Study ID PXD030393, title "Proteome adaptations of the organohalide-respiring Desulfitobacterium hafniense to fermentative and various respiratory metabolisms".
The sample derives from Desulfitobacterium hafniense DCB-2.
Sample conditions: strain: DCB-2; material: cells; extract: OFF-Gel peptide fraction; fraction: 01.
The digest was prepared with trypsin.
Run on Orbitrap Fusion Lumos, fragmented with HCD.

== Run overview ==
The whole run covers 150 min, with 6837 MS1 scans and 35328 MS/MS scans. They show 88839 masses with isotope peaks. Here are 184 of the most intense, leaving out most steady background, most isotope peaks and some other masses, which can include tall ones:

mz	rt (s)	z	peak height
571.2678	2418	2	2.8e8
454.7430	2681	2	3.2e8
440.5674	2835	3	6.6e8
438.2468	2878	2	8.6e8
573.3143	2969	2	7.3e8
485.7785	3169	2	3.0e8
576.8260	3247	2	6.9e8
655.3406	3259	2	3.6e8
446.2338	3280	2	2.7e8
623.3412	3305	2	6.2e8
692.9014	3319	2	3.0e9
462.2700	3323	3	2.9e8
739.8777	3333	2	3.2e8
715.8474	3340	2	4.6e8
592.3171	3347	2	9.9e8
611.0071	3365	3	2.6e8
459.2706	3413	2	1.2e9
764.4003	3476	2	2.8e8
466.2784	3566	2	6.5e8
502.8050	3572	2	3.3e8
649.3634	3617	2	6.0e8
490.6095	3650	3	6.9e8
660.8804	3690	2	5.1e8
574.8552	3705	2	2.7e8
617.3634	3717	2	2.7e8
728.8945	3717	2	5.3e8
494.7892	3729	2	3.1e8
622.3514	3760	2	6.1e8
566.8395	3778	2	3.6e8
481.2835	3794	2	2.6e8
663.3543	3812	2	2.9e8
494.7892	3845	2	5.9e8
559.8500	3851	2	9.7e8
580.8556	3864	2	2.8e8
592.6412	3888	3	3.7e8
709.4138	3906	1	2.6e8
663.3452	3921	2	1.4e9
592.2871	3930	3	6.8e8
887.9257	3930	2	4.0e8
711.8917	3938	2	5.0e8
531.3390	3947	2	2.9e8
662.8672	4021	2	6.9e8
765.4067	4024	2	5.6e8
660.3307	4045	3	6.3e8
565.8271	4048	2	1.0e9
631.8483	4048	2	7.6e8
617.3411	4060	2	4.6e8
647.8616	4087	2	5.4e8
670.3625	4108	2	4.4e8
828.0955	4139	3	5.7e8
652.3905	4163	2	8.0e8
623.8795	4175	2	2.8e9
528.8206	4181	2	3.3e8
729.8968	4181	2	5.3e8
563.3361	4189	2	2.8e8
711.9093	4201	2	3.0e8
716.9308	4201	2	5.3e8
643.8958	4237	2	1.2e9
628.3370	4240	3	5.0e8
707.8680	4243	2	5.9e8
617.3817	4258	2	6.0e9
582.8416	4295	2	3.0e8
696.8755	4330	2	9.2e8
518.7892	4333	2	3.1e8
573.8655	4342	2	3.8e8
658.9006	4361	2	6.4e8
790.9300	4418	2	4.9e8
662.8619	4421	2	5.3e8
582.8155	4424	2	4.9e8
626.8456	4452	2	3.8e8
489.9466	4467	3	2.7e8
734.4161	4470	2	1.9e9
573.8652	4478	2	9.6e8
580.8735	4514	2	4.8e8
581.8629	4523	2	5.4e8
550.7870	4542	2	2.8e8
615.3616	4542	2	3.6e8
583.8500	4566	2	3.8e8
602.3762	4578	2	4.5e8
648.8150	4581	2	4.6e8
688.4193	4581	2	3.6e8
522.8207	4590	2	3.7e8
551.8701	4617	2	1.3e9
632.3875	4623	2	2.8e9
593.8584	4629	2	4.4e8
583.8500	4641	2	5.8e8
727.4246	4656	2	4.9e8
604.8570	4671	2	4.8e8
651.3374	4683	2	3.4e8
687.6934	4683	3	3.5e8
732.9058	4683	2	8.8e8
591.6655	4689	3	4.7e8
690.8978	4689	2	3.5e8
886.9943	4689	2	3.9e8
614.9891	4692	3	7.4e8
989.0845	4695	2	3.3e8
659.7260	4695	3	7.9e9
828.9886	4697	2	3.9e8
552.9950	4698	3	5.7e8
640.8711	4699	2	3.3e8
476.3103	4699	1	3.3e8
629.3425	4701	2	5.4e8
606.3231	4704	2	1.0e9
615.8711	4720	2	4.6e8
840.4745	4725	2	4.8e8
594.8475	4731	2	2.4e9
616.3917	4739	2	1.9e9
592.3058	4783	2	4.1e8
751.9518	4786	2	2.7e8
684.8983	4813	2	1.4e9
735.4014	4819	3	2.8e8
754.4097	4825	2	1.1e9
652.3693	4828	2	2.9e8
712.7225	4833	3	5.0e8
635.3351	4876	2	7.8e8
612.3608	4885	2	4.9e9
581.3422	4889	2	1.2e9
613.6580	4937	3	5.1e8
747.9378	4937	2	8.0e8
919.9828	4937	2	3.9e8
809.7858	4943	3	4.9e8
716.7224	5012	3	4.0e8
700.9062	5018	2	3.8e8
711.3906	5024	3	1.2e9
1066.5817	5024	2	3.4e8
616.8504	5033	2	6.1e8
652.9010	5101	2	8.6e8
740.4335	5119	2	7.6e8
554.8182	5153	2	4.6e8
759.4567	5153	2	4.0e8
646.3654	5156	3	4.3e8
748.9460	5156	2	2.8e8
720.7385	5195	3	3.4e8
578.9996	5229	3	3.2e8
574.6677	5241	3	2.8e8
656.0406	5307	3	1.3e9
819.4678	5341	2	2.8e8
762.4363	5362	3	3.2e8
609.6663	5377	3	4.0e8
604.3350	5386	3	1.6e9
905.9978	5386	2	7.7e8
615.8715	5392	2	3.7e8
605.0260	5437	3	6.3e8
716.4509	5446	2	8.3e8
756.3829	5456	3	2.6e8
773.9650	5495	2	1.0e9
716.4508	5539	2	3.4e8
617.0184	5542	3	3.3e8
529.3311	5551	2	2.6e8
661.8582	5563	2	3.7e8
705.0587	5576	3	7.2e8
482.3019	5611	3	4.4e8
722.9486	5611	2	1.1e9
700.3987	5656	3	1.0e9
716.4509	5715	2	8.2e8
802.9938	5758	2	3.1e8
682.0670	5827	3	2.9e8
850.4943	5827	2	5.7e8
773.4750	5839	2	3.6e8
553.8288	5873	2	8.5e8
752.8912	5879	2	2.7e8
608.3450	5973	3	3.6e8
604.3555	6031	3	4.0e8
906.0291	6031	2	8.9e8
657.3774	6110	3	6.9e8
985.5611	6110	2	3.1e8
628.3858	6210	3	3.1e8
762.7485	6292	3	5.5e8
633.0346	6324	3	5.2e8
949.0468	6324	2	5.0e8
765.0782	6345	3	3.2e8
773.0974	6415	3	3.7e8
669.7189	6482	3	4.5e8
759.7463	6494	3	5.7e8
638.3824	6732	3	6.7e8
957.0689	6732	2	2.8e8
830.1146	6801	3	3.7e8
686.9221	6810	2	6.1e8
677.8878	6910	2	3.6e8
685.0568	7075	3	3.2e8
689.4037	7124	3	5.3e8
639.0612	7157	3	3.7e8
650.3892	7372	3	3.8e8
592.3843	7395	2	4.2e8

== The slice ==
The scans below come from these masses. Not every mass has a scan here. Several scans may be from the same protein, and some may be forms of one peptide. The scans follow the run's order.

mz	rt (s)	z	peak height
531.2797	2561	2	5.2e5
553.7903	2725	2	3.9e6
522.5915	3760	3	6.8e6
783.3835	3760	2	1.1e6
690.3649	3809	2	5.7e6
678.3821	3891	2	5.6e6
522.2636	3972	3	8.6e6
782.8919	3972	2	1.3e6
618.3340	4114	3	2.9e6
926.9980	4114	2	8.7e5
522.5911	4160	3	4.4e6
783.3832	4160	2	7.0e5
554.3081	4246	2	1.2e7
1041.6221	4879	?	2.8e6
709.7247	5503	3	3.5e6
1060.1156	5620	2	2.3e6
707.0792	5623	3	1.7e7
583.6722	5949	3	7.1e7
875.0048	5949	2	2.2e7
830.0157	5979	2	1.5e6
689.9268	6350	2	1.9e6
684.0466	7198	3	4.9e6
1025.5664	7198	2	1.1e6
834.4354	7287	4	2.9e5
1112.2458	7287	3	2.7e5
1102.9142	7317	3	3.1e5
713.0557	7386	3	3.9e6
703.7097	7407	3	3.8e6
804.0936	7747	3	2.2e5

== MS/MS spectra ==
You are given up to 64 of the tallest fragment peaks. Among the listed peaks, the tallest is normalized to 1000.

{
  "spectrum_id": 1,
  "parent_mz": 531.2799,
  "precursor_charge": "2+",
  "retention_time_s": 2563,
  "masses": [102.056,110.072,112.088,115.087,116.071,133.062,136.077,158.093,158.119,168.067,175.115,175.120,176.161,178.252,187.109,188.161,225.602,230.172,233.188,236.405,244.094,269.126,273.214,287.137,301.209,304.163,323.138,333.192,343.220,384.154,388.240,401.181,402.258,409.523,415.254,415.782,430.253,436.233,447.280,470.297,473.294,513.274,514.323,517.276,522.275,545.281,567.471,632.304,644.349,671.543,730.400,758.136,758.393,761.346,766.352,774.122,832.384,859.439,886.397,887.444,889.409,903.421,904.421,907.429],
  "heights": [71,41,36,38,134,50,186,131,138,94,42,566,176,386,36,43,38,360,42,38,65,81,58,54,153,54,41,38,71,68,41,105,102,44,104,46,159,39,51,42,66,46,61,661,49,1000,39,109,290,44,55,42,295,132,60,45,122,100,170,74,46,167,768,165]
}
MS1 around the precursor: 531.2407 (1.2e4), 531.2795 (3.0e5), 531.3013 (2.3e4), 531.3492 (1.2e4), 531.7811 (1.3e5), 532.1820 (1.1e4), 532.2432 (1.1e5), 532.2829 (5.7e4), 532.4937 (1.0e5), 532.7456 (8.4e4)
Labelled peaks: 175.12 = y1 +R | 304.16 = y2 +E | 517.28 = y4 +VN | 632.30 = y5 +D | 761.35 = y6 +E | 301.21 = b1 +[+229.1629]-A | 430.25 = b2 +E | 545.28 = b3 +D | 644.35 = b4 +V | 758.39 = b5 +N | 887.44 = b6 +E | 158.09 = y1-NH3 | 287.14 = y2-NH3 | 401.18 = y3-NH3 | 273.21 = a1 | 402.26 = a2 | 730.40 = a5 | 859.44 = a6 | 522.28 = precursor-H2O²⁺ | 244.09 = internal NE | 102.06 = E immonium | 112.09 = R-NH3 immonium | 230.17 = whole tag
Rank 1: [+229.1629]-AEDVNER (99%)
Source protein: LUD domain-containing protein (Dhaf_3084, B8G046)

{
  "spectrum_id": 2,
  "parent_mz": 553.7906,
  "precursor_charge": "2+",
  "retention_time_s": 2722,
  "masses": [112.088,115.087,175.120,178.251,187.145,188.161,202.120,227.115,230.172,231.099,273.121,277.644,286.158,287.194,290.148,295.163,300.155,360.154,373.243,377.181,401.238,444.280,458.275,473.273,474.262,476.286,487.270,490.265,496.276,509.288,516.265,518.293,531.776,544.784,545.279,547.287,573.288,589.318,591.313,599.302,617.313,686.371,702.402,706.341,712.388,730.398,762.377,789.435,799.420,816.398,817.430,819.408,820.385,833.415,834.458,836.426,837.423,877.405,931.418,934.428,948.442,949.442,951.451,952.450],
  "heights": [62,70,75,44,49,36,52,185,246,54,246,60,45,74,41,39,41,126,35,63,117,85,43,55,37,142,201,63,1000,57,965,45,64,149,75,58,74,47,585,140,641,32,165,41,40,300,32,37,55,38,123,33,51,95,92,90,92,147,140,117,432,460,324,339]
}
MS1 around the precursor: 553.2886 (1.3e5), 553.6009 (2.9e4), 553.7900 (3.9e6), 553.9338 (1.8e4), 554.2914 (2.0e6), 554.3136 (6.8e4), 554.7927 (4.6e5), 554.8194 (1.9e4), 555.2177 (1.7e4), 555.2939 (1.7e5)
Labelled peaks: 290.15 = y2 +RD | 377.18 = y3 +S | 490.27 = y4 +L | 591.31 = y5 +T | 706.34 = y6 +D | 820.39 = y7 +N | 287.19 = b1 +[+229.1629]-G | 401.24 = b2 +N | 516.27 = b3 +D | 617.31 = b4 +T | 730.40 = b5 +L | 817.43 = b6 +S | 487.27 = b7²⁺ +R | 273.12 = y2-NH3 | 360.15 = y3-NH3 | 599.30 = b4-H2O | 712.39 = b5-H2O | 799.42 = b6-H2O | 373.24 = a2 | 589.32 = a4 | 702.40 = a5 | 789.44 = a6 | 544.78 = precursor-H2O²⁺ | 545.28 = precursor-NH3²⁺ | 458.28 = internal TLSR | 112.09 = R-NH3 immonium | 230.17 = whole tag
Rank 1: [+229.1629]-GNDTLSRD (99%)
Source protein: Transcription antitermination protein NusB (nusB, B8FQ61)

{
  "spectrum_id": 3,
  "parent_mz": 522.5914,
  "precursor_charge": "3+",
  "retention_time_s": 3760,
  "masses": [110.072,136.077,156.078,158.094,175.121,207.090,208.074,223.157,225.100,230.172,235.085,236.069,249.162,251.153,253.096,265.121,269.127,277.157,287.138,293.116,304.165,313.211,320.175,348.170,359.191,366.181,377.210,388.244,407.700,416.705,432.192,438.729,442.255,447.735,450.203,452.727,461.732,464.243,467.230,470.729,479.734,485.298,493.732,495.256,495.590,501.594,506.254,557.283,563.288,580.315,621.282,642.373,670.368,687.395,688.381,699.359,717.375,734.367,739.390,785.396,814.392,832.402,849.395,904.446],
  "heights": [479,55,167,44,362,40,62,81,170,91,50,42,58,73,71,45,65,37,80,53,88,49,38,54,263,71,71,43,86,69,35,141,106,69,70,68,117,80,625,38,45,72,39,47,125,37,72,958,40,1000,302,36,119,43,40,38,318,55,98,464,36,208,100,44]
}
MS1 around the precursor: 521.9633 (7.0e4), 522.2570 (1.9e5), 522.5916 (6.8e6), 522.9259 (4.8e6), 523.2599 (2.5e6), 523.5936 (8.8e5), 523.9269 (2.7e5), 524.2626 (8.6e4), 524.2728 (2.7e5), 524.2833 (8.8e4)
Labelled peaks: 175.12 = y1 +R | 304.17 = y2 +E | 467.23 = y3 +Y | 580.32 = y4 +L | 717.38 = y5 +H | 359.19 = y5²⁺ | 832.40 = y6 +N[+0.9840] | 416.71 = y6²⁺ | 377.21 = b1 +[+229.1629]-M[+15.9949] | 506.25 = b2 +E | 621.28 = b3 +D | 734.37 = b4 +L | 849.40 = b5 +N[+0.9840] | 493.73 = b6²⁺ +H | 158.09 = y1-NH3 | 287.14 = y2-NH3 | 450.20 = y3-NH3 | 563.29 = y4-NH3 | 699.36 = y5-H2O | 814.39 = y6-H2O | 407.70 = y6-H2O²⁺ | 464.24 = y7-H2O²⁺ | 442.26 = b2-CH4SO | 557.28 = b3-CH4SO | 670.37 = b4-CH4SO | 785.40 = b5-CH4SO | 223.16 = internal HL-CO | 225.10 = internal N[+0.9840]H-CO | 249.16 = internal LY-CO | 251.15 = internal HL | 253.10 = internal N[+0.9840]H | 265.12 = internal YE-CO | 277.16 = internal LY | 293.12 = internal YE | 366.18 = internal LN[+0.9840]H | 110.07 = H immonium | 136.08 = Y immonium | 230.17 = whole tag
Rank 1: [+229.1629]-M[+15.9949]EDLN[+0.9840]HLYER (99%)
Source protein: LUD domain-containing protein (Dhaf_3084, B8G046)

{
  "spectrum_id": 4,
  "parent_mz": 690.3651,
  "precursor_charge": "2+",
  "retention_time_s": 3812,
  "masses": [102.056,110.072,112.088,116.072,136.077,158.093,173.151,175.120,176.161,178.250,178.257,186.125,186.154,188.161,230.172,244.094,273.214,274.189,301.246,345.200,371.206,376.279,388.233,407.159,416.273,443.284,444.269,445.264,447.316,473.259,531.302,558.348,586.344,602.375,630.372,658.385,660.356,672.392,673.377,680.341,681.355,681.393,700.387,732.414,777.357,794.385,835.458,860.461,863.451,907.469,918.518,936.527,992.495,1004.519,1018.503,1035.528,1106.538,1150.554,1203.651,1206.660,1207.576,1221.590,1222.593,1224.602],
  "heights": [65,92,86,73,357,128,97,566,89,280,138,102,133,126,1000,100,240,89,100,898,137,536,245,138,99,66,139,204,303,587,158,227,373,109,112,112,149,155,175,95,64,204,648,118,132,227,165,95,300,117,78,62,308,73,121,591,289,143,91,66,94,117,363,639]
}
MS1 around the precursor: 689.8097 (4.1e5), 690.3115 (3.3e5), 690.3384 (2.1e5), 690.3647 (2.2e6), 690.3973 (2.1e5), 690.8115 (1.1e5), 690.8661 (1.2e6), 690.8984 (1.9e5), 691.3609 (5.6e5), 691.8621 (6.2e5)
Labelled peaks: 175.12 = y1 +R | 274.19 = y2 +V | 388.23 = y3 +N | 680.34 = y5 +YE | 794.39 = y6 +N | 907.47 = y7 +I | 1035.53 = y8 +Q | 345.20 = b1 +[+229.1629]-D | 473.26 = b2 +Q | 586.34 = b3 +I | 700.39 = b4 +N | 863.45 = b5 +Y | 992.50 = b6 +E | 1106.54 = b7 +N | 158.09 = y1-NH3 | 371.21 = y3-NH3 | 777.36 = y6-NH3 | 1018.50 = y8-NH3 | 445.26 = a2 | 558.35 = a3 | 672.39 = a4 | 835.46 = a5 | 681.36 = precursor-H2O²⁺ | 244.09 = internal EN | 407.16 = internal NYE | 102.06 = E immonium | 112.09 = R-NH3 immonium | 136.08 = Y immonium | 230.17 = whole tag
Rank 1: [+229.1629]-DQINYENVR (99%)
Source protein: NLP/P60 protein (Dhaf_2593, B8FVB1)

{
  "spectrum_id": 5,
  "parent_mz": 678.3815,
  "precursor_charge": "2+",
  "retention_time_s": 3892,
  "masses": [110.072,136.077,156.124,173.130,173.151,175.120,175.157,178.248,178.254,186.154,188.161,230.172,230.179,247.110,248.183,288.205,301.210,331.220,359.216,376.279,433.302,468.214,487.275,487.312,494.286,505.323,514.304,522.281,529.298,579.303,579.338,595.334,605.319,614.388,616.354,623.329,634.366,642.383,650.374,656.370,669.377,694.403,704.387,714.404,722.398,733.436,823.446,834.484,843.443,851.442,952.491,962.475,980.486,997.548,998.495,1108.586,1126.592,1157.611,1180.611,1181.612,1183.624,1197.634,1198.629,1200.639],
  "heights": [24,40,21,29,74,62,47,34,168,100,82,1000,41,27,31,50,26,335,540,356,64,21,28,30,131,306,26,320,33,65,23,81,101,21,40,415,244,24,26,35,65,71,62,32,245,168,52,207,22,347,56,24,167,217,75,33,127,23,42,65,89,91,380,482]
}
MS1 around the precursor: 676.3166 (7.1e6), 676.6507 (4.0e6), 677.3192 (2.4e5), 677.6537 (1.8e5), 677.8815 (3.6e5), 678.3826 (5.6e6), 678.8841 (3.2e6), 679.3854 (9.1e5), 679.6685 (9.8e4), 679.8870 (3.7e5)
Labelled peaks: 376.28 = y1 +K[+229.1629] | 505.32 = y2 +E | 634.37 = y3 +E | 733.44 = y4 +V | 834.48 = y5 +T | 997.55 = y6 +Y | 359.22 = b1 +[+229.1629]-E | 522.28 = b2 +Y | 623.33 = b3 +T | 722.40 = b4 +V | 851.44 = b5 +E | 980.49 = b6 +E | 487.31 = y2-H2O | 616.35 = y3-H2O | 605.32 = b3-H2O | 704.39 = b4-H2O | 962.48 = b6-H2O | 331.22 = a1 | 494.29 = a2 | 595.33 = a3 | 694.40 = a4 | 823.45 = a5 | 952.49 = a6 | 669.38 = precursor-H2O²⁺ | 136.08 = Y immonium | 230.17 = whole tag
Rank 1: [+229.1629]-EYTVEEK[+229.1629] (99%)
Source protein: NLP/P60 protein (Dhaf_2593, B8FVB1)

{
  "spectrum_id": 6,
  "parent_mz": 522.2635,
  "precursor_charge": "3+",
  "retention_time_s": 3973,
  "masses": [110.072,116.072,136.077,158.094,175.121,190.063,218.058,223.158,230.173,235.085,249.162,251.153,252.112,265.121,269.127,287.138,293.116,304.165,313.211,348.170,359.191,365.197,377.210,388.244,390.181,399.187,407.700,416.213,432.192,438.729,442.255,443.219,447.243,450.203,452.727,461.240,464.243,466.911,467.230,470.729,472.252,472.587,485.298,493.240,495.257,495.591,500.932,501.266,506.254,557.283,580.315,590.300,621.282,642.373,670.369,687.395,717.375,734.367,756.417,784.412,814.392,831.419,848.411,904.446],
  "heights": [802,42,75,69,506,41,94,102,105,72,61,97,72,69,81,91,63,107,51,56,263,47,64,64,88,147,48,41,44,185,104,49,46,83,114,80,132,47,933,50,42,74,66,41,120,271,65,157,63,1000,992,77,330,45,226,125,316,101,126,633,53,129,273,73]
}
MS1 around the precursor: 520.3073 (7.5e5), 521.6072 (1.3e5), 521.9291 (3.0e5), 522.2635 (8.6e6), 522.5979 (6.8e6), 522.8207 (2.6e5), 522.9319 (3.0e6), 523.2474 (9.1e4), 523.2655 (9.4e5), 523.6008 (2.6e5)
Compared with scan 3, this peptide measures about 0.98 Da lighter. Recurring here: that scan's b3, b4, y1, y2, y3, y4, y5 and y5²⁺. Moved by the same mass, divided by the ion's charge: scan 3's b5 to 848.41, b6²⁺ to 493.24, y6 to 831.42, y6²⁺ to 416.21.
Labelled peaks: 175.12 = y1 +R | 304.17 = y2 +E | 467.23 = y3 +Y | 580.32 = y4 +L | 717.38 = y5 +H | 359.19 = y5²⁺ | 831.42 = y6 +N | 416.21 = y6²⁺ | 377.21 = b1 +[+229.1629]-M[+15.9949] | 506.25 = b2 +E | 621.28 = b3 +D | 734.37 = b4 +L | 848.41 = b5 +N | 493.24 = b6²⁺ +H | 158.09 = y1-NH3 | 287.14 = y2-NH3 | 450.20 = y3-NH3 | 814.39 = y6-NH3 | 407.70 = y6-NH3²⁺ | 464.24 = y7-NH3²⁺ | 442.26 = b2-CH4SO | 557.28 = b3-CH4SO | 670.37 = b4-CH4SO | 784.41 = b5-CH4SO | 500.93 = precursor-CH4SO³⁺ | 223.16 = internal HL-CO | 251.15 = internal HL | 252.11 = internal NH | 265.12 = internal YE-CO | 293.12 = internal YE | 365.20 = internal LNH | 110.07 = H immonium | 136.08 = Y immonium | 230.17 = whole tag
Rank 1: [+229.1629]-M[+15.9949]EDLNHLYER (99%)
Source protein: LUD domain-containing protein (Dhaf_3084, B8G046)

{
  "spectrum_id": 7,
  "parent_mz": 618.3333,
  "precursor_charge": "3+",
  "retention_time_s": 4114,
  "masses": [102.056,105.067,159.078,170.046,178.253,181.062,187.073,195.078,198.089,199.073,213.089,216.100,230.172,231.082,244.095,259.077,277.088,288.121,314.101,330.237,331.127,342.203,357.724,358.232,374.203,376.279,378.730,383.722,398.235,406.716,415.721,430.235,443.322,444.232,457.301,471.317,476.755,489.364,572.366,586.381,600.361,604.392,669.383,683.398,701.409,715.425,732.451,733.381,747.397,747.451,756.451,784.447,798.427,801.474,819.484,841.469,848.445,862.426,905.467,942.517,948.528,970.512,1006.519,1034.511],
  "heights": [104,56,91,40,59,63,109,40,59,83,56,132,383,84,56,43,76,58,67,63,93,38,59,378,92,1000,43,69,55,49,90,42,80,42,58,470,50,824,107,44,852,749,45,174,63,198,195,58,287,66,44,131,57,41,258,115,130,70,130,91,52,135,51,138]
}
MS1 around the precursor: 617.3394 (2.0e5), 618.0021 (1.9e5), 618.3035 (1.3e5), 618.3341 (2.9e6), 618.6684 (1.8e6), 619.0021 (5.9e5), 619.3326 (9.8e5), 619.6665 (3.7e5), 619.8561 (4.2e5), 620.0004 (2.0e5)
Labelled peaks: 376.28 = y1 +K[+229.1629] | 489.36 = y2 +L | 604.39 = y3 +D | 732.45 = y4 +Q | 819.48 = y5 +S | 948.53 = y6 +E | 358.23 = b1 +[+229.1629]-Q | 471.32 = b2 +L | 600.36 = b3 +E | 747.40 = b4 +M[+15.9949] | 848.45 = b5 +T | 905.47 = b6 +G | 1034.51 = b7 +E | 586.38 = y3-H2O | 715.43 = y4-NH3 | 357.72 = y4-H2O²⁺ | 801.47 = y5-H2O | 683.40 = b4-CH4SO | 784.45 = b5-CH4SO | 841.47 = b6-CH4SO | 970.51 = b7-CH4SO | 330.24 = a1 | 443.32 = a2 | 572.37 = a3 | 1006.52 = a7 | 159.08 = internal TG | 187.07 = internal GE | 198.09 = internal SQ-H2O | 216.10 = internal SQ | 244.10 = internal QD | 259.08 = internal EM[+15.9949]-H2O | 277.09 = internal EM[+15.9949] | 288.12 = internal TGE | 331.13 = internal SQD | 102.06 = E immonium | 230.17 = whole tag
Rank 1: [+229.1629]-QLEM[+15.9949]TGESQDLK[+229.1629] (99%)
Source protein: Transcription antitermination protein NusB (nusB, B8FQ61)

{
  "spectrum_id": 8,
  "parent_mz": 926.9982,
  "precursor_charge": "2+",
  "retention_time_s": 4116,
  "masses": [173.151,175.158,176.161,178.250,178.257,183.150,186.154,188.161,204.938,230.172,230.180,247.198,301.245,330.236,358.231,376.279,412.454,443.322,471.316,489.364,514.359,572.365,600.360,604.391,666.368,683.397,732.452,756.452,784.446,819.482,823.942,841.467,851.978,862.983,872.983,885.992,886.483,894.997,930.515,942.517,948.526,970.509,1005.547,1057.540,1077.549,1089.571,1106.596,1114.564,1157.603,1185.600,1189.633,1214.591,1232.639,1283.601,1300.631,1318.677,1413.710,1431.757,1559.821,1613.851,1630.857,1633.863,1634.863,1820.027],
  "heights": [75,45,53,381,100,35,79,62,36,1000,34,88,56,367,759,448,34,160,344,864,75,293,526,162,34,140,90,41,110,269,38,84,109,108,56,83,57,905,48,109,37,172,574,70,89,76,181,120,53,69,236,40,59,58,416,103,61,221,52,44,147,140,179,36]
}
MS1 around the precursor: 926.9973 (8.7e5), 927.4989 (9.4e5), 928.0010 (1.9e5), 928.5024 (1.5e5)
Same neutral mass as scan 7, in a different charge state and at about the same time. The peaks in common include scan 7's b2, b3, y1, y2, y3, y4, y5 and y6.
Labelled peaks: 376.28 = y1 +K[+229.1629] | 489.36 = y2 +L | 604.39 = y3 +D | 732.45 = y4 +Q | 819.48 = y5 +S | 948.53 = y6 +E | 1005.55 = y7 +G | 1106.60 = y8 +T | 358.23 = b1 +[+229.1629]-Q | 471.32 = b2 +L | 600.36 = b3 +E | 930.52 = y6-H2O | 1089.57 = y8-NH3 | 1189.63 = y9-CH4SO | 1318.68 = y10-CH4SO | 1431.76 = y11-CH4SO | 683.40 = b4-CH4SO | 784.45 = b5-CH4SO | 841.47 = b6-CH4SO | 970.51 = b7-CH4SO | 1057.54 = b8-CH4SO | 1185.60 = b9-CH4SO | 1300.63 = b10-CH4SO | 1413.71 = b11-CH4SO | 330.24 = a1 | 443.32 = a2 | 572.37 = a3 | 895.00 = precursor-CH4SO²⁺ | 230.17 = whole tag
Rank 1: [+229.1629]-QLEM[+15.9949]TGESQDLK[+229.1629] (99%)
Source protein: Transcription antitermination protein NusB (nusB, B8FQ61)

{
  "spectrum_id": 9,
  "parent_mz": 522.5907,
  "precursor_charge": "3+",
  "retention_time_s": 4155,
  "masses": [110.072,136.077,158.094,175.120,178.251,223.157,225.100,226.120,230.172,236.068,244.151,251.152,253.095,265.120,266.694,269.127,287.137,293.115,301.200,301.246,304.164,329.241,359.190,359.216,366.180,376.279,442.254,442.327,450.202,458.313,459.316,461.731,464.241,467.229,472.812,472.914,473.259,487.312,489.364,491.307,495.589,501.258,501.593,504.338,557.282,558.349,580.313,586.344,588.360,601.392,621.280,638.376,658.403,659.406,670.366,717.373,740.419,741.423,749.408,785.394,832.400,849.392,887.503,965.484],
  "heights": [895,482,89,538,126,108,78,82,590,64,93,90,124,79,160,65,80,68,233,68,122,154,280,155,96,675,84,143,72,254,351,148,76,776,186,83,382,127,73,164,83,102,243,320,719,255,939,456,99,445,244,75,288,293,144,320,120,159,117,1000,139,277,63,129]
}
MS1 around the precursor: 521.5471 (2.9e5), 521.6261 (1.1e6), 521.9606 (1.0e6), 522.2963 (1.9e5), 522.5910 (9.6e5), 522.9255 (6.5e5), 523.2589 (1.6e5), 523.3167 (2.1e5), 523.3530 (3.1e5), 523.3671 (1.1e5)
The same precursor as scan 3, but 7 min later. Shared peaks include that scan's b5, y1, y2, y3, y4, y5, y5²⁺ and y6.
Labelled peaks: 175.12 = y1 +R | 304.16 = y2 +E | 467.23 = y3 +Y | 580.31 = y4 +L | 717.37 = y5 +H | 359.19 = y5²⁺ | 832.40 = y6 +N[+0.9840] | 621.28 = b3 +[+229.1629]-M[+15.9949]ED | 849.39 = b5 +LN[+0.9840] | 158.09 = y1-NH3 | 287.14 = y2-NH3 | 450.20 = y3-NH3 | 464.24 = y7-H2O²⁺ | 442.25 = b2-CH4SO | 557.28 = b3-CH4SO | 670.37 = b4-CH4SO | 785.39 = b5-CH4SO | 501.26 = precursor-CH4SO³⁺ | 366.18 = internal LN[+0.9840]H | 110.07 = H immonium | 136.08 = Y immonium | 230.17 = whole tag
Rank 1: [+229.1629]-M[+15.9949]EDLN[+0.9840]HLYER (98%)
Source protein: LUD domain-containing protein (Dhaf_3084, B8G046)

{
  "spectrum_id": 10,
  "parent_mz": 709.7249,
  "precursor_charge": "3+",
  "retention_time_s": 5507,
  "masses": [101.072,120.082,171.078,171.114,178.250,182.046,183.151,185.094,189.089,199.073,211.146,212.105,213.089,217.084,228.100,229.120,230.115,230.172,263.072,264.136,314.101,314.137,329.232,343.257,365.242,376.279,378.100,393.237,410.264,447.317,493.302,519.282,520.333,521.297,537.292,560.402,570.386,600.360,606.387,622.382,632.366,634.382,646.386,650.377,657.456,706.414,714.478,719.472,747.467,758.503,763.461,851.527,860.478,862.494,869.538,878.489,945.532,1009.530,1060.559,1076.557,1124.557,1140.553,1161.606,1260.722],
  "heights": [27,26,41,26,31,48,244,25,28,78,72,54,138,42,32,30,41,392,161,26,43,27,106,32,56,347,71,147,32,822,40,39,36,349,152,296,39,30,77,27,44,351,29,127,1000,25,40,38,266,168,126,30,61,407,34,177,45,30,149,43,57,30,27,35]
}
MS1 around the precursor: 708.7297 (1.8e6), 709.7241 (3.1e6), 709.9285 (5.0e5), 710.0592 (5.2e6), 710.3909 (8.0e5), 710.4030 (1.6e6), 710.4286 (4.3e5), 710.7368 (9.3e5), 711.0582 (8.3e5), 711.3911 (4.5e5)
Labelled peaks: no assignments
Rank 1: no reliable match

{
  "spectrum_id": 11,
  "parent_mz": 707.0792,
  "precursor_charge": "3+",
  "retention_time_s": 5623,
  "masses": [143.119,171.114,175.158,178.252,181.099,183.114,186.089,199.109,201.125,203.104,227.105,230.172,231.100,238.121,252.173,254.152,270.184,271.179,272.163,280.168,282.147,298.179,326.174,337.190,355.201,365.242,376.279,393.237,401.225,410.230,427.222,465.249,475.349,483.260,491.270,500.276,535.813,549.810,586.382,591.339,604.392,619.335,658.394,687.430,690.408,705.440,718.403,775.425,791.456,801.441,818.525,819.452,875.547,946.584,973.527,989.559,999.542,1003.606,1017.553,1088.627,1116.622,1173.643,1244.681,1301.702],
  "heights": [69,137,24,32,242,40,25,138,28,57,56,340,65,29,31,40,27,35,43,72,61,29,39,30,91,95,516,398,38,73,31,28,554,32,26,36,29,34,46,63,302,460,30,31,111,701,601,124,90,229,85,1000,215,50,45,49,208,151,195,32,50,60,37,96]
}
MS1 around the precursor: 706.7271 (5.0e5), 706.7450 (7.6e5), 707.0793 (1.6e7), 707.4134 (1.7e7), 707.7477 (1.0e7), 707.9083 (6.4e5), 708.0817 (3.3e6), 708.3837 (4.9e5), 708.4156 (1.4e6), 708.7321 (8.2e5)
Labelled peaks: 376.28 = y1 +K[+229.1629] | 475.35 = y2 +V | 604.39 = y3 +E | 705.44 = y4 +T | 818.53 = y5 +I | 875.55 = y6 +G | 946.58 = y7 +A | 1003.61 = y8 +G | 393.24 = b1 +[+229.1629]-Y | 619.34 = b3 +PE | 718.40 = b4 +V | 819.45 = b5 +T | 1017.55 = b7 +PT | 1116.62 = b8 +V | 1173.64 = b9 +G | 1244.68 = b10 +A | 1301.70 = b11 +G | 586.38 = y3-H2O | 687.43 = y4-H2O | 801.44 = b5-H2O | 999.54 = b7-H2O | 365.24 = a1 | 591.34 = a3 | 690.41 = a4 | 791.46 = a5 | 989.56 = a7 | 1088.63 = a8 | 143.12 = internal GI-CO | 171.11 = internal GI | 181.10 = internal TP-H2O | 183.11 = internal VT-H2O | 186.09 = internal GAG | 199.11 = internal TP | 201.13 = internal VT | 203.10 = internal TE-CO | 227.11 = internal PE | 231.10 = internal TE | 254.15 = internal GIT-H2O | 272.16 = internal GIT | 280.17 = internal VTP-H2O | 298.18 = internal VTP | 326.17 = internal PEV | 355.20 = internal PTVG | 427.22 = internal PEVT | 483.26 = internal PTVGAG | 230.17 = whole tag
Rank 1: [+229.1629]-YPEVTPTVGAGITEVK[+229.1629] (99%)
Source protein: LUD domain-containing protein (Dhaf_3084, B8G046)

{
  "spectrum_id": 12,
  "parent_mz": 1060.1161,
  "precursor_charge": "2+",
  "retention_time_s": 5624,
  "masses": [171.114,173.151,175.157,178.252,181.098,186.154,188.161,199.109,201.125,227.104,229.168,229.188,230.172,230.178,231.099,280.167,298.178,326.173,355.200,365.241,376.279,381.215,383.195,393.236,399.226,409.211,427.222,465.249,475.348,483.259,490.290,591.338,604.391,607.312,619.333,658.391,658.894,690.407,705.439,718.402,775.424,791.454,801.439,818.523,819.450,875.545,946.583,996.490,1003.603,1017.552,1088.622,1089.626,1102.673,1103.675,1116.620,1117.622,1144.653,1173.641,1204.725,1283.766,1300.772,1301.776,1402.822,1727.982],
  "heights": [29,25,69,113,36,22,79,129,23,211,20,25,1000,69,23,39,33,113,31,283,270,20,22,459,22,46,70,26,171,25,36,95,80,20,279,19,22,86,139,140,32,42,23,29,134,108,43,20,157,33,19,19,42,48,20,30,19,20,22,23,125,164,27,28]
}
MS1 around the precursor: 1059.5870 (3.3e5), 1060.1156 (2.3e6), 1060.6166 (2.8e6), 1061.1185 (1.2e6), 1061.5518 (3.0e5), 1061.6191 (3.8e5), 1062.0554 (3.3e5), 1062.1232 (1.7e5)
Same neutral mass as scan 11, at another charge and at about the same time. Shared peaks include scan 11's y1, y2, y3, y4, y5, y6, y7 and y8.
Labelled peaks: 376.28 = y1 +K[+229.1629] | 475.35 = y2 +V | 604.39 = y3 +E | 705.44 = y4 +T | 818.52 = y5 +I | 875.55 = y6 +G | 946.58 = y7 +A | 1003.60 = y8 +G | 1102.67 = y9 +V | 1300.77 = y11 +PT | 393.24 = b1 +[+229.1629]-Y | 490.29 = b2 +P | 619.33 = b3 +E | 718.40 = b4 +V | 819.45 = b5 +T | 1017.55 = b7 +PT | 1116.62 = b8 +V | 1173.64 = b9 +G | 801.44 = b5-H2O | 365.24 = a1 | 591.34 = a3 | 690.41 = a4 | 791.45 = a5 | 1088.62 = a8 | 171.11 = internal GI | 181.10 = internal TP-H2O | 199.11 = internal TP | 201.13 = internal VT | 227.10 = internal PE | 231.10 = internal TE | 280.17 = internal VTP-H2O | 298.18 = internal VTP | 326.17 = internal PEV | 355.20 = internal PTVG | 399.23 = internal VTPT | 427.22 = internal PEVT | 483.26 = internal PTVGAG | 230.17 = whole tag | 1089.63 = a8+i | 1103.68 = y9+i | 1301.78 = y11+i
Rank 1: [+229.1629]-YPEVTPTVGAGITEVK[+229.1629] (99%)
Source protein: LUD domain-containing protein (Dhaf_3084, B8G046)

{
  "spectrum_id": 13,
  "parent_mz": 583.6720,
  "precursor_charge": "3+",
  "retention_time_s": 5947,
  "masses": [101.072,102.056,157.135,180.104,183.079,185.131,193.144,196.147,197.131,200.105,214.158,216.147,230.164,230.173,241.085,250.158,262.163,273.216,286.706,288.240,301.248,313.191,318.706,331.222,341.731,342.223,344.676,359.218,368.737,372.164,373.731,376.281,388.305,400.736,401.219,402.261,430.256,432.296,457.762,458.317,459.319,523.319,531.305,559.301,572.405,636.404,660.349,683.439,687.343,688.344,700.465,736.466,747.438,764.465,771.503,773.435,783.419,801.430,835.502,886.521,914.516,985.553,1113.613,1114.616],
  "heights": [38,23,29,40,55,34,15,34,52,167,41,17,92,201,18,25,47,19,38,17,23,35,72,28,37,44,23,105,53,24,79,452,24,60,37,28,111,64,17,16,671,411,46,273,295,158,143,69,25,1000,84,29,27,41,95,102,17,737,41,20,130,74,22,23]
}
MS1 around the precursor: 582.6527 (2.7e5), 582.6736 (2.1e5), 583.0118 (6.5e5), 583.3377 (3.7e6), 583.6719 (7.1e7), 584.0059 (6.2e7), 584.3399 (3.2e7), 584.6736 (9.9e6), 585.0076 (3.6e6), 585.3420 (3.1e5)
Labelled peaks: 376.28 = y1 +K[+229.1629] | 523.32 = y2 +M[+15.9949] | 262.16 = y2²⁺ | 636.40 = y3 +I | 318.71 = y3²⁺ | 764.47 = y4 +Q | 835.50 = y5 +A | 359.22 = b1 +[+229.1629]-E | 430.26 = b2 +A | 559.30 = b3 +E | 688.34 = b4 +E | 801.43 = b5 +L | 914.52 = b6 +I | 985.55 = b7 +A | 1113.61 = b8 +Q | 459.32 = y2-CH4SO | 230.16 = y2-CH4SO²⁺ | 572.41 = y3-CH4SO | 286.71 = y3-CH4SO²⁺ | 700.47 = y4-CH4SO | 747.44 = y4-NH3 | 771.50 = y5-CH4SO | 783.42 = b5-H2O | 331.22 = a1 | 402.26 = a2 | 531.31 = a3 | 660.35 = a4 | 773.44 = a5 | 886.52 = a6 | 157.14 = internal IA-CO | 185.13 = internal IA | 200.11 = internal AQ | 313.19 = internal IAQ | 101.07 = Q immonium | 102.06 = E immonium | 230.17 = whole tag | 1114.62 = b8+i
Rank 1: [+229.1629]-EAEELIAQIM[+15.9949]K[+229.1629] (99%)
Source protein: LUD domain-containing protein (Dhaf_3084, B8G046)

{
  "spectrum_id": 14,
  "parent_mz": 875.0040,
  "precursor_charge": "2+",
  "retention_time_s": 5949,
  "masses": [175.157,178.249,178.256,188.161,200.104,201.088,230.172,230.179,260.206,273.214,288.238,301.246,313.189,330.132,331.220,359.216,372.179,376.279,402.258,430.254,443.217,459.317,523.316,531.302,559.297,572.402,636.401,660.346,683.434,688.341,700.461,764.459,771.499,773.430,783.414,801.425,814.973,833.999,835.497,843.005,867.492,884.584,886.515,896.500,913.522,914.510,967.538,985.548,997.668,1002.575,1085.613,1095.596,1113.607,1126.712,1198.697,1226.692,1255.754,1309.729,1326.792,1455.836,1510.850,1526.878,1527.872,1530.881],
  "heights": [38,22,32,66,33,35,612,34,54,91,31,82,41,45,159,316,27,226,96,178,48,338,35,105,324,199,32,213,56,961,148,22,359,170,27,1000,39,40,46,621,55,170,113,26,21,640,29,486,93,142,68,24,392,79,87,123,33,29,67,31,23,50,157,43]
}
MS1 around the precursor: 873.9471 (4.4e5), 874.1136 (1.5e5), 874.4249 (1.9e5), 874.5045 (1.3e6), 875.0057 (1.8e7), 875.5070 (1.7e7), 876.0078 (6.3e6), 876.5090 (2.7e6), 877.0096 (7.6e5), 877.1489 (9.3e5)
The same neutral mass as scan 13, at another charge and at about the same time. The peaks in common include that scan's b6, b7, b8, y1, y2, y3, y4 and y5.
Labelled peaks: 376.28 = y1 +K[+229.1629] | 523.32 = y2 +M[+15.9949] | 636.40 = y3 +I | 764.46 = y4 +Q | 835.50 = y5 +A | 359.22 = b1 +[+229.1629]-E | 430.25 = b2 +A | 559.30 = b3 +E | 688.34 = b4 +E | 801.43 = b5 +L | 914.51 = b6 +I | 985.55 = b7 +A | 1113.61 = b8 +Q | 1226.69 = b9 +I | 459.32 = y2-CH4SO | 572.40 = y3-CH4SO | 700.46 = y4-CH4SO | 771.50 = y5-CH4SO | 884.58 = y6-CH4SO | 997.67 = y7-CH4SO | 1126.71 = y8-CH4SO | 1255.75 = y9-CH4SO | 1326.79 = y10-CH4SO | 783.41 = b5-H2O | 896.50 = b6-H2O | 967.54 = b7-H2O | 1095.60 = b8-H2O | 1309.73 = b10-CH4SO | 331.22 = a1 | 402.26 = a2 | 531.30 = a3 | 660.35 = a4 | 773.43 = a5 | 886.52 = a6 | 1085.61 = a8 | 1198.70 = a9 | 843.01 = precursor-CH4SO²⁺ | 200.10 = internal AQ | 201.09 = internal AE | 313.19 = internal IAQ | 330.13 = internal AEE | 372.18 = internal EEL | 443.22 = internal AEEL | 230.17 = whole tag
Rank 1: [+229.1629]-EAEELIAQIM[+15.9949]K[+229.1629] (99%)
Source protein: LUD domain-containing protein (Dhaf_3084, B8G046)

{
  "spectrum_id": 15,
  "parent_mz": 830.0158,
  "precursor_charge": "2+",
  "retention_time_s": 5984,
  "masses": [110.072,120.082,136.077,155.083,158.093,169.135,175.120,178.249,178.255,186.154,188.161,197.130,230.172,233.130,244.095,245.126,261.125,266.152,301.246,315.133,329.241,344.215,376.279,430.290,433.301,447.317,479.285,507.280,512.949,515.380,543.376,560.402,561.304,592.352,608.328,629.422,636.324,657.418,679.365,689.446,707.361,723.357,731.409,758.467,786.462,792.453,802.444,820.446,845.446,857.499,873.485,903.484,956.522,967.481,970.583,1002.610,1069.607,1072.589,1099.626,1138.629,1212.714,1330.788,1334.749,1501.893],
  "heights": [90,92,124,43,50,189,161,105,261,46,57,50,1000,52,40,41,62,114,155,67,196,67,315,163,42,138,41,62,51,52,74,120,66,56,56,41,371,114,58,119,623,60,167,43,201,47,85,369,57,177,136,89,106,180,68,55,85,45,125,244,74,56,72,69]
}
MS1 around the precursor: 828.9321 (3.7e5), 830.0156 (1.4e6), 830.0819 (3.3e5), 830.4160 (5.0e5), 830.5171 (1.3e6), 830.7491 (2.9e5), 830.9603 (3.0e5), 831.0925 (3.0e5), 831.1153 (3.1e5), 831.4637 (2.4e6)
Labelled peaks: 376.28 = y1 +K[+229.1629] | 447.32 = y2 +A | 560.40 = y3 +I | 689.45 = y4 +E | 1002.61 = y7 +EAI | 1330.79 = y10 +TIN | 329.24 = b1 +[+229.1629]-V | 430.29 = b2 +T | 543.38 = b3 +I | 657.42 = b4 +N | 786.46 = b5 +E | 857.50 = b6 +A | 970.58 = b7 +I | 1099.63 = b8 +E | 1212.71 = b9 +I | 301.25 = a1 | 515.38 = a3 | 629.42 = a4 | 758.47 = a5 | 315.13 = internal NEA | 230.17 = whole tag
Rank 1: [+229.1629]-VTINEAIEIAK[+229.1629] (99%)
Source protein: Transcription antitermination protein NusB (nusB, B8FQ61)

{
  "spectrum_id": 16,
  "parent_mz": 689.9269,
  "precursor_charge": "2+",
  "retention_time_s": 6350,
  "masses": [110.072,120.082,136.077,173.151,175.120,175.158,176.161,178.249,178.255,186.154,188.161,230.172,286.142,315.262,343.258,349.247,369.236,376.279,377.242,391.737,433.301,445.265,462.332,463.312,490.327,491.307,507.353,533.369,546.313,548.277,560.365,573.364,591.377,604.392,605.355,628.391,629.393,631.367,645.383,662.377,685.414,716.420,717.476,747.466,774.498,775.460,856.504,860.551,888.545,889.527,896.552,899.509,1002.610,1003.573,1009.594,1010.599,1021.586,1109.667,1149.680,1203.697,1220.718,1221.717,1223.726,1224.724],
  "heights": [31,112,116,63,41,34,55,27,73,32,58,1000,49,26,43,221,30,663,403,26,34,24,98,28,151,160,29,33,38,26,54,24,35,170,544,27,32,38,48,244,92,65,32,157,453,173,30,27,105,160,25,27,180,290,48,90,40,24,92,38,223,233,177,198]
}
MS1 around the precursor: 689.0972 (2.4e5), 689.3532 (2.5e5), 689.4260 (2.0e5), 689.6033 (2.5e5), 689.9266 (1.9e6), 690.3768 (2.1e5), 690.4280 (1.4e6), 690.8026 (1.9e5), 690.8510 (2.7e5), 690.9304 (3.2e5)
Labelled peaks: 376.28 = y1 +K[+229.1629] | 491.31 = y2 +D | 604.39 = y3 +L | 717.48 = y4 +I | 774.50 = y5 +G | 889.53 = y6 +N[+0.9840] | 445.27 = y6²⁺ | 1002.61 = y7 +I | 377.24 = b1 +[+229.1629]-F | 490.33 = b2 +I | 605.36 = b3 +N[+0.9840] | 662.38 = b4 +G | 775.46 = b5 +I | 888.55 = b6 +L | 1003.57 = b7 +D | 349.25 = a1 | 462.33 = a2 | 747.47 = a5 | 860.55 = a6 | 286.14 = internal IN[+0.9840]G | 120.08 = F immonium | 230.17 = whole tag
Rank 1: [+229.1629]-FIN[+0.9840]GILDK[+229.1629] (99%)
Source protein: Transcription antitermination protein NusB (nusB, B8FQ61)

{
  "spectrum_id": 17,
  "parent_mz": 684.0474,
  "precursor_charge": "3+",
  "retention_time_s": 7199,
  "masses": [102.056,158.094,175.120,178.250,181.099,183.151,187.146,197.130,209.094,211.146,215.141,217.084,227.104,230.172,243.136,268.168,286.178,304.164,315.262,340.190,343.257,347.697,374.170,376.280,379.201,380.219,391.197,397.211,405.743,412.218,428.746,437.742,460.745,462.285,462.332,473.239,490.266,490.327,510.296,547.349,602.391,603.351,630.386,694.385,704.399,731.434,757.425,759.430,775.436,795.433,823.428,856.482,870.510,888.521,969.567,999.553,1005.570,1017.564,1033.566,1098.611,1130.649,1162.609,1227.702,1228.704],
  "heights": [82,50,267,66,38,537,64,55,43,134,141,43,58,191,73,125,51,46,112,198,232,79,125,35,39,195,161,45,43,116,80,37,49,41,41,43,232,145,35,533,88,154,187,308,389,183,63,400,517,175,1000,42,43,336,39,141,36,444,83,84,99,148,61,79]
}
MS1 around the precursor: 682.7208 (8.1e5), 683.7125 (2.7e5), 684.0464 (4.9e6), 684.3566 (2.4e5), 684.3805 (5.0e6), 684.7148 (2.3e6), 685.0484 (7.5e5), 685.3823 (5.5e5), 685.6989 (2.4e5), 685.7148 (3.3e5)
Labelled peaks: 175.12 = y1 +R | 304.16 = y2 +E | 391.20 = y3 +S | 490.27 = y4 +V | 603.35 = y5 +L | 704.40 = y6 +T | 775.44 = y7 +A | 888.52 = y8 +I | 1017.56 = y9 +E | 1130.65 = y10 +I | 1227.70 = y11 +P | 343.26 = b1 +[+229.1629]-I | 490.33 = b2 +F | 547.35 = b3 +G | 694.39 = b4 +M[+15.9949] | 823.43 = b5 +E | 1033.57 = b7 +PI | 1162.61 = b8 +E | 158.09 = y1-NH3 | 374.17 = y3-NH3 | 473.24 = y4-NH3 | 757.43 = y7-H2O | 870.51 = y8-H2O | 999.55 = y9-H2O | 630.39 = b4-CH4SO | 759.43 = b5-CH4SO | 856.48 = b6-CH4SO | 969.57 = b7-CH4SO | 1098.61 = b8-CH4SO | 315.26 = a1 | 462.33 = a2 | 795.43 = a5 | 1005.57 = a7 | 183.15 = internal PI-CO | 187.15 = internal TL-CO | 197.13 = internal TL-H2O | 209.09 = internal EP-H2O | 211.15 = internal PI | 215.14 = internal TL | 217.08 = internal SE | 227.10 = internal EP | 243.14 = internal IE | 268.17 = internal IAT-H2O | 286.18 = internal IAT | 340.19 = internal EPI | 102.06 = E immonium | 230.17 = whole tag | 1228.70 = y11+i
Rank 1: [+229.1629]-IFGM[+15.9949]EPIEIATLVSER (99%)
Source protein: histidine kinase (Dhaf_1240, B8G182)

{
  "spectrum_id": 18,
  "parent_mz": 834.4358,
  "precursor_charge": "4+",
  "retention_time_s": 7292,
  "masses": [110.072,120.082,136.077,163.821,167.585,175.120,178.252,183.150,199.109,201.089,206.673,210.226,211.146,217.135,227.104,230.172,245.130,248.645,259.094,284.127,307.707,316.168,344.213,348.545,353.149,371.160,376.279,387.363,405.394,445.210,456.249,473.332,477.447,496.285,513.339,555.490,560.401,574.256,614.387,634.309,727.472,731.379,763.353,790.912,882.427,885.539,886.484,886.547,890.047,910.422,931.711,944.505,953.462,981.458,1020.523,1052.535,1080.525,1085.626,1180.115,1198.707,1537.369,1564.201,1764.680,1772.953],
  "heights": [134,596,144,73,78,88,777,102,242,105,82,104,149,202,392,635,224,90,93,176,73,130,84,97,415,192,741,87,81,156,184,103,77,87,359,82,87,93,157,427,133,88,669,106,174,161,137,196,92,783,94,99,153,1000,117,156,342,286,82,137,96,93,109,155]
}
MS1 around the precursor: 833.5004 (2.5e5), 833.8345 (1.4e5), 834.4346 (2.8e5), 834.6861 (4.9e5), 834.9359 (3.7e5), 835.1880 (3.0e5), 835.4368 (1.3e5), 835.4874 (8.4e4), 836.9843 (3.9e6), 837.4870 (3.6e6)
Labelled peaks: 376.28 = y1 +K[+229.1629] | 513.34 = y2 +H | 614.39 = y3 +T | 727.47 = y4 +L | 885.54 = y6 +GT | 1085.63 = y8 +AE | 1198.71 = y9 +L | 886.48 = y14²⁺ | 634.31 = b3 +[+229.1629]-W[+31.9898]AD | 763.35 = b4 +E | 910.42 = b5 +F | 981.46 = b6 +A | 1080.53 = b7 +V | 882.43 = a5 | 953.46 = a6 | 1052.54 = a7 | 183.15 = internal IP-CO | 199.11 = internal PE-CO | 201.09 = internal AE | 211.15 = internal IP | 217.14 = internal PF-CO | 227.10 = internal PE | 245.13 = internal PF | 259.09 = internal EE | 284.13 = internal PEG | 316.17 = internal PFA | 371.16 = internal PEGS | 445.21 = internal PFAE | 574.26 = internal PFAEE | 110.07 = H immonium | 120.08 = F immonium | 230.17 = whole tag
Rank 1: [+229.1629]-W[+31.9898]ADEFAVPEGSIPFAEELAEGTLTHK[+229.1629] (85%)
Source protein: Transcription antitermination protein NusB (nusB, B8FQ61)

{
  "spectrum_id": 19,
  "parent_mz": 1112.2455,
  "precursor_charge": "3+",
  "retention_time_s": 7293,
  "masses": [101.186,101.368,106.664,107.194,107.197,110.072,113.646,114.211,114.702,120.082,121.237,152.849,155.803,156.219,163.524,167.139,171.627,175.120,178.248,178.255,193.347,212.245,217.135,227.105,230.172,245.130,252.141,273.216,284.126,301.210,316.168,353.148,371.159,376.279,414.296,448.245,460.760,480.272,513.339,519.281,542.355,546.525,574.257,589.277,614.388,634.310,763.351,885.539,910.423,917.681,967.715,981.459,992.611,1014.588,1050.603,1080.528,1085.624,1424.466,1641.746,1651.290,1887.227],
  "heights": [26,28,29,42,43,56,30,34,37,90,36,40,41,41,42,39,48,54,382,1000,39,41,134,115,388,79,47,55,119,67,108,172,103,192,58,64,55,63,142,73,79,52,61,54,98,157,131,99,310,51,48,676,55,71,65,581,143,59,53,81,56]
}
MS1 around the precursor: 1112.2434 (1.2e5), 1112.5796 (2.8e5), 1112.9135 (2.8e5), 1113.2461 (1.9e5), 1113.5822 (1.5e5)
The same neutral mass as scan 18, at another charge and at about the same time. Recurring here: scan 18's b5, b6, b7, y1, y2, y3, y6 and y8.
Labelled peaks: 376.28 = y1 +K[+229.1629] | 513.34 = y2 +H | 614.39 = y3 +T | 885.54 = y6 +GTL | 1014.59 = y7 +E | 1085.62 = y8 +A | 448.25 = b1 +[+229.1629]-W[+31.9898] | 519.28 = b2 +A | 634.31 = b3 +D | 763.35 = b4 +E | 910.42 = b5 +F | 981.46 = b6 +A | 1080.53 = b7 +V | 284.13 = internal PEG | 316.17 = internal PFA | 371.16 = internal PEGS | 574.26 = internal PFAEE | 110.07 = H immonium | 120.08 = F immonium | 230.17 = whole tag
Rank 1: [+229.1629]-W[+31.9898]ADEFAVPEGSIPFAEELAEGTLTHK[+229.1629] (90%)
Source protein: Transcription antitermination protein NusB (nusB, B8FQ61)

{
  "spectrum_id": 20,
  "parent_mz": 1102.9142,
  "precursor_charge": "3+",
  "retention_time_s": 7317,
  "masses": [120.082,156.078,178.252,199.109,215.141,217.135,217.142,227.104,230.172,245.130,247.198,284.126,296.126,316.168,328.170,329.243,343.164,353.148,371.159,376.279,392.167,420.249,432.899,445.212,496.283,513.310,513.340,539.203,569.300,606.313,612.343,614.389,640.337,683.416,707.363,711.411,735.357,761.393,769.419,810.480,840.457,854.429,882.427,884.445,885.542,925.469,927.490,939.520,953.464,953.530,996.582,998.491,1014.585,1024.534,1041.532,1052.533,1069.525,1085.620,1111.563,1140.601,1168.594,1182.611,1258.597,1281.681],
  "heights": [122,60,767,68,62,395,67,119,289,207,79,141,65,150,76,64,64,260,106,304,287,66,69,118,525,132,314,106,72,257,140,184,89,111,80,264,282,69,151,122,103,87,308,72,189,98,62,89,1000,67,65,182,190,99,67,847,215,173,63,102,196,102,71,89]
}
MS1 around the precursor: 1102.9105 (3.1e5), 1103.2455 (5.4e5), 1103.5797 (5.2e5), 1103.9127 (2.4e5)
Labelled peaks: 376.28 = y1 +K[+229.1629] | 513.34 = y2 +H | 614.39 = y3 +T | 885.54 = y6 +GTL | 1014.59 = y7 +E | 1085.62 = y8 +A | 420.25 = b1 +[+229.1629]-W[+3.9949] | 606.31 = b3 +AD | 735.36 = b4 +E | 882.43 = b5 +F | 953.46 = b6 +A | 1052.53 = b7 +V | 996.58 = y7-H2O | 707.36 = a4 | 854.43 = a5 | 925.47 = a6 | 1024.53 = a7 | 284.13 = internal PEG | 316.17 = internal PFA | 371.16 = internal PEGS | 445.21 = internal PFAE | 120.08 = F immonium | 230.17 = whole tag
Rank 1: [+229.1629]-W[+3.9949]ADEFAVPEGSIPFAEELAEGTLTHK[+229.1629] (40%)
Source protein: Transcription antitermination protein NusB (nusB, B8FQ61), if the peptide is right

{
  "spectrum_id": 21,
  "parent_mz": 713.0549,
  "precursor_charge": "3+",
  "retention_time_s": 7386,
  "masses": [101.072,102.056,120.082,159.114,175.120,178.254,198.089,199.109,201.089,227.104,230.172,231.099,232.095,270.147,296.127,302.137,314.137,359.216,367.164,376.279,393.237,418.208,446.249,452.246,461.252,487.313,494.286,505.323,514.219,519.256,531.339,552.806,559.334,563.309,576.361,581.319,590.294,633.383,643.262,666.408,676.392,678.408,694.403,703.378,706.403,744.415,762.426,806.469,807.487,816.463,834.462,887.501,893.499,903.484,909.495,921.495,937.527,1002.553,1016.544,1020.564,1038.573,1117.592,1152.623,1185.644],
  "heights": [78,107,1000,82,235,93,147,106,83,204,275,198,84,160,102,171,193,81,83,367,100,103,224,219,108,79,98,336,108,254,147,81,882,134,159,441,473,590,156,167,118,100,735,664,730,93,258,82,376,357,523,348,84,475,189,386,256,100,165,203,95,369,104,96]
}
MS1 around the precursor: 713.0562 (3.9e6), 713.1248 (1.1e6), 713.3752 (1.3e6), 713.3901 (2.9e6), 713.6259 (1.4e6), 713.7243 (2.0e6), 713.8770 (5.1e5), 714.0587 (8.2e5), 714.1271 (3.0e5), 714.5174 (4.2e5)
Labelled peaks: 175.12 = y1 +R | 418.21 = y3 +NE | 519.26 = y4 +T | 590.29 = y5 +A | 703.38 = y6 +I | 816.46 = y7 +I | 887.50 = y8 +A | 1016.54 = y9 +E | 1117.59 = y10 +T | 359.22 = b1 +[+229.1629]-E | 446.25 = b2 +S | 559.33 = b3 +L | 706.40 = b4 +F | 834.46 = b5 +Q | 921.50 = b6 +S | 1020.56 = b7 +V | 903.48 = b6-H2O | 1002.55 = b7-H2O | 531.34 = a3 | 678.41 = a4 | 806.47 = a5 | 893.50 = a6 | 201.09 = internal EA | 231.10 = internal TE | 302.14 = internal TEA | 101.07 = Q immonium | 102.06 = E immonium | 120.08 = F immonium | 230.17 = whole tag
Rank 1: [+229.1629]-ESLFQSVTEAIIATNER (99%)
Source protein: histidine kinase (Dhaf_1240, B8G182)

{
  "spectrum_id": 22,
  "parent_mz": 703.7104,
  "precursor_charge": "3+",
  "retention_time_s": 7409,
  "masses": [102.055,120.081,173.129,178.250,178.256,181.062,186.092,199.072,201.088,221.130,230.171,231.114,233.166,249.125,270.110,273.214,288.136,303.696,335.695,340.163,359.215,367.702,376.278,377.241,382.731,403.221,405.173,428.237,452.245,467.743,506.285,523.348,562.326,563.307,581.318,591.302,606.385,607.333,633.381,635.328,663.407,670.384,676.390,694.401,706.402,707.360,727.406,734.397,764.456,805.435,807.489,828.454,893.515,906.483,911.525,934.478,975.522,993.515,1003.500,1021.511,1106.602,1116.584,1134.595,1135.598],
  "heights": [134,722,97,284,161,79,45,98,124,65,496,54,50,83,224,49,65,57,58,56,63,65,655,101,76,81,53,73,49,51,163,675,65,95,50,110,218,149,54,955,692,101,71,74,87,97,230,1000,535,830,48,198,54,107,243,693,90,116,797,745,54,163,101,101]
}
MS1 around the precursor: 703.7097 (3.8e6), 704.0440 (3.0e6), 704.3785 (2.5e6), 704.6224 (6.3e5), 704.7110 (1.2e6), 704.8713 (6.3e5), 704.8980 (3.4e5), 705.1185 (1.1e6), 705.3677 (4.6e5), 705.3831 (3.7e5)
Labelled peaks: 376.28 = y1 +K[+229.1629] | 523.35 = y2 +F | 670.38 = y3 +M[+15.9949] | 335.70 = y3²⁺ | 727.41 = y4 +G | 828.45 = y5 +T | 975.52 = y6 +F | 377.24 = b1 +[+229.1629]-F | 506.29 = b2 +E | 635.33 = b3 +E | 734.40 = b4 +V | 805.44 = b5 +A | 934.48 = b6 +E | 1021.51 = b7 +S | 1134.60 = b8 +L | 606.39 = y3-CH4SO | 303.70 = y3-CH4SO²⁺ | 663.41 = y4-CH4SO | 764.46 = y5-CH4SO | 911.53 = y6-CH4SO | 1003.50 = b7-H2O | 1116.58 = b8-H2O | 607.33 = a3 | 706.40 = a4 | 906.48 = a6 | 993.52 = a7 | 1106.60 = a8 | 201.09 = internal AE | 221.13 = internal FT-CO | 231.11 = internal FT-H2O | 249.13 = internal FT | 102.06 = E immonium | 120.08 = F immonium | 230.17 = whole tag | 1135.60 = b8+i
Rank 1: [+229.1629]-FEEVAESLFTGM[+15.9949]FK[+229.1629] (99%)
Source protein: FHA domain containing protein (Dhaf_3849, B8FS77)

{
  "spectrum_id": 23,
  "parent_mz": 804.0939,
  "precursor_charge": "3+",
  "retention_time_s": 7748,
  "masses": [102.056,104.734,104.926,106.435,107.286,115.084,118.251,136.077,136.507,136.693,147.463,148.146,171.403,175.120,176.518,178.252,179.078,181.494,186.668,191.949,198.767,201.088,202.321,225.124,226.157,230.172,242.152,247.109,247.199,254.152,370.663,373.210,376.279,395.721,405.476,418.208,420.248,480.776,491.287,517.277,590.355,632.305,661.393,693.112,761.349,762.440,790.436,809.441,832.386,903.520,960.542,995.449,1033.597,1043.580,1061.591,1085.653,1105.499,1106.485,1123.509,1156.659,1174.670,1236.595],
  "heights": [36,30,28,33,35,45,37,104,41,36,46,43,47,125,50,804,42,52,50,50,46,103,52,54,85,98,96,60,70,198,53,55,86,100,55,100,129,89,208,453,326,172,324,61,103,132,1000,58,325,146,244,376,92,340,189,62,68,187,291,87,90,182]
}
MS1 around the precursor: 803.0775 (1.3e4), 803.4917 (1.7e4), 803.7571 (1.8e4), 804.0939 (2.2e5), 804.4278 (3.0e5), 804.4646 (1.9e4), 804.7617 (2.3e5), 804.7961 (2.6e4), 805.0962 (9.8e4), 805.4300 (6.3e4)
Relative to scan 1, this peptide measures about 1348.71 Da heavier. The peaks in common include scan 1's y1, y4, y5 and y6.
Labelled peaks: 175.12 = y1 +R | 418.21 = y3 +NE | 517.28 = y4 +V | 632.31 = y5 +D | 761.35 = y6 +E | 832.39 = y7 +A | 995.45 = y8 +Y | 1123.51 = y9 +Q | 1236.60 = y10 +I | 420.25 = b1 +[+229.1629]-W[+3.9949] | 491.29 = b2 +A | 590.36 = b3 +V | 661.39 = b4 +A | 790.44 = b5 +E | 903.52 = b6 +L | 960.54 = b7 +G | 1061.59 = b8 +T | 1174.67 = b9 +L | 1105.50 = y9-H2O | 1106.49 = y9-NH3 | 1043.58 = b8-H2O | 1156.66 = b9-H2O | 762.44 = a5 | 1033.60 = a8 | 201.09 = internal AE | 242.15 = internal IQ | 102.06 = E immonium | 136.08 = Y immonium | 230.17 = whole tag
Rank 1: [+229.1629]-W[+3.9949]AVAELGTLIQYAEDVNER (90%)
Source protein: LUD domain-containing protein (Dhaf_3084, B8G046)

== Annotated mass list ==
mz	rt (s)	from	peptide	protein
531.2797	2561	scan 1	[+229.1629]-AEDVNER	LUD domain-containing protein (B8G046)
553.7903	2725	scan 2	[+229.1629]-GNDTLSRD	nusB
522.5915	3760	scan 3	[+229.1629]-M[+15.9949]EDLN[+0.9840]HLYER	LUD domain-containing protein (B8G046)
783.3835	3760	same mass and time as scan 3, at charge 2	[+229.1629]-M[+15.9949]EDLN[+0.9840]HLYER	LUD domain-containing protein (B8G046)
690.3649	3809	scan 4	[+229.1629]-DQINYENVR	NLP/P60 protein (B8FVB1)
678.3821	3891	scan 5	[+229.1629]-EYTVEEK[+229.1629]	NLP/P60 protein (B8FVB1)
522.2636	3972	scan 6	[+229.1629]-M[+15.9949]EDLNHLYER	LUD domain-containing protein (B8G046)
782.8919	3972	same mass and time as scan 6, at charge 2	[+229.1629]-M[+15.9949]EDLNHLYER	LUD domain-containing protein (B8G046)
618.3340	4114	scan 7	[+229.1629]-QLEM[+15.9949]TGESQDLK[+229.1629]	nusB
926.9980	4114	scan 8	[+229.1629]-QLEM[+15.9949]TGESQDLK[+229.1629]	nusB
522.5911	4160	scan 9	[+229.1629]-M[+15.9949]EDLN[+0.9840]HLYER	LUD domain-containing protein (B8G046)
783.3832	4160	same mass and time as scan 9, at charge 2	[+229.1629]-M[+15.9949]EDLN[+0.9840]HLYER	LUD domain-containing protein (B8G046)
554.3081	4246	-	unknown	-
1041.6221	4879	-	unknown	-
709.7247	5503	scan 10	unknown	-
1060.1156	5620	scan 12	[+229.1629]-YPEVTPTVGAGITEVK[+229.1629]	LUD domain-containing protein (B8G046)
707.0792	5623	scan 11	[+229.1629]-YPEVTPTVGAGITEVK[+229.1629]	LUD domain-containing protein (B8G046)
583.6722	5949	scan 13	[+229.1629]-EAEELIAQIM[+15.9949]K[+229.1629]	LUD domain-containing protein (B8G046)
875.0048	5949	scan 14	[+229.1629]-EAEELIAQIM[+15.9949]K[+229.1629]	LUD domain-containing protein (B8G046)
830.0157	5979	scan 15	[+229.1629]-VTINEAIEIAK[+229.1629]	nusB
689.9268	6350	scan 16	[+229.1629]-FIN[+0.9840]GILDK[+229.1629]	nusB
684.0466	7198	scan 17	[+229.1629]-IFGM[+15.9949]EPIEIATLVSER	histidine kinase (B8G182)
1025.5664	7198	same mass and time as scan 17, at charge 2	[+229.1629]-IFGM[+15.9949]EPIEIATLVSER	histidine kinase (B8G182)
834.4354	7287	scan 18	[+229.1629]-W[+31.9898]ADEFAVPEGSIPFAEELAEGTLTHK[+229.1629]	nusB
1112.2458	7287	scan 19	[+229.1629]-W[+31.9898]ADEFAVPEGSIPFAEELAEGTLTHK[+229.1629]	nusB
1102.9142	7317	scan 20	[+229.1629]-W[+3.9949]ADEFAVPEGSIPFAEELAEGTLTHK[+229.1629] (only a guess)	nusB, if the peptide is right
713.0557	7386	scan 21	[+229.1629]-ESLFQSVTEAIIATNER	histidine kinase (B8G182)
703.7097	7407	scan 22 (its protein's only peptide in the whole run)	[+229.1629]-FEEVAESLFTGM[+15.9949]FK[+229.1629]	FHA domain containing protein (B8FS77) (rests on one peptide)
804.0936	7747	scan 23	[+229.1629]-W[+3.9949]AVAELGTLIQYAEDVNER	LUD domain-containing protein (B8G046)

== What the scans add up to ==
- Scans 1, 3, 6, 9, 11, 12, 13, 14 and 23: 5 peptides of LUD domain-containing protein (Dhaf_3084, B8G046). These scans cover residues 1-10, 30-40 and 76-110 of its 191 residues.
- Scans 2, 7, 8, 15, 16, 18 and 19: 5 peptides of Transcription antitermination protein NusB (nusB, B8FQ61). These scans cover residues 16-27, 33-58, 102-112, 122-129 and 141-148 of its 148 residues. Scan 20 may belong here too.
- Scans 4 and 5: 2 peptides of NLP/P60 protein (Dhaf_2593, B8FVB1). These scans cover residues 98-106 and 211-217 of its 476 residues.
- Scans 17 and 21: 2 peptides of histidine kinase (Dhaf_1240, B8G182). These scans cover residues 199-231 of its 541 residues.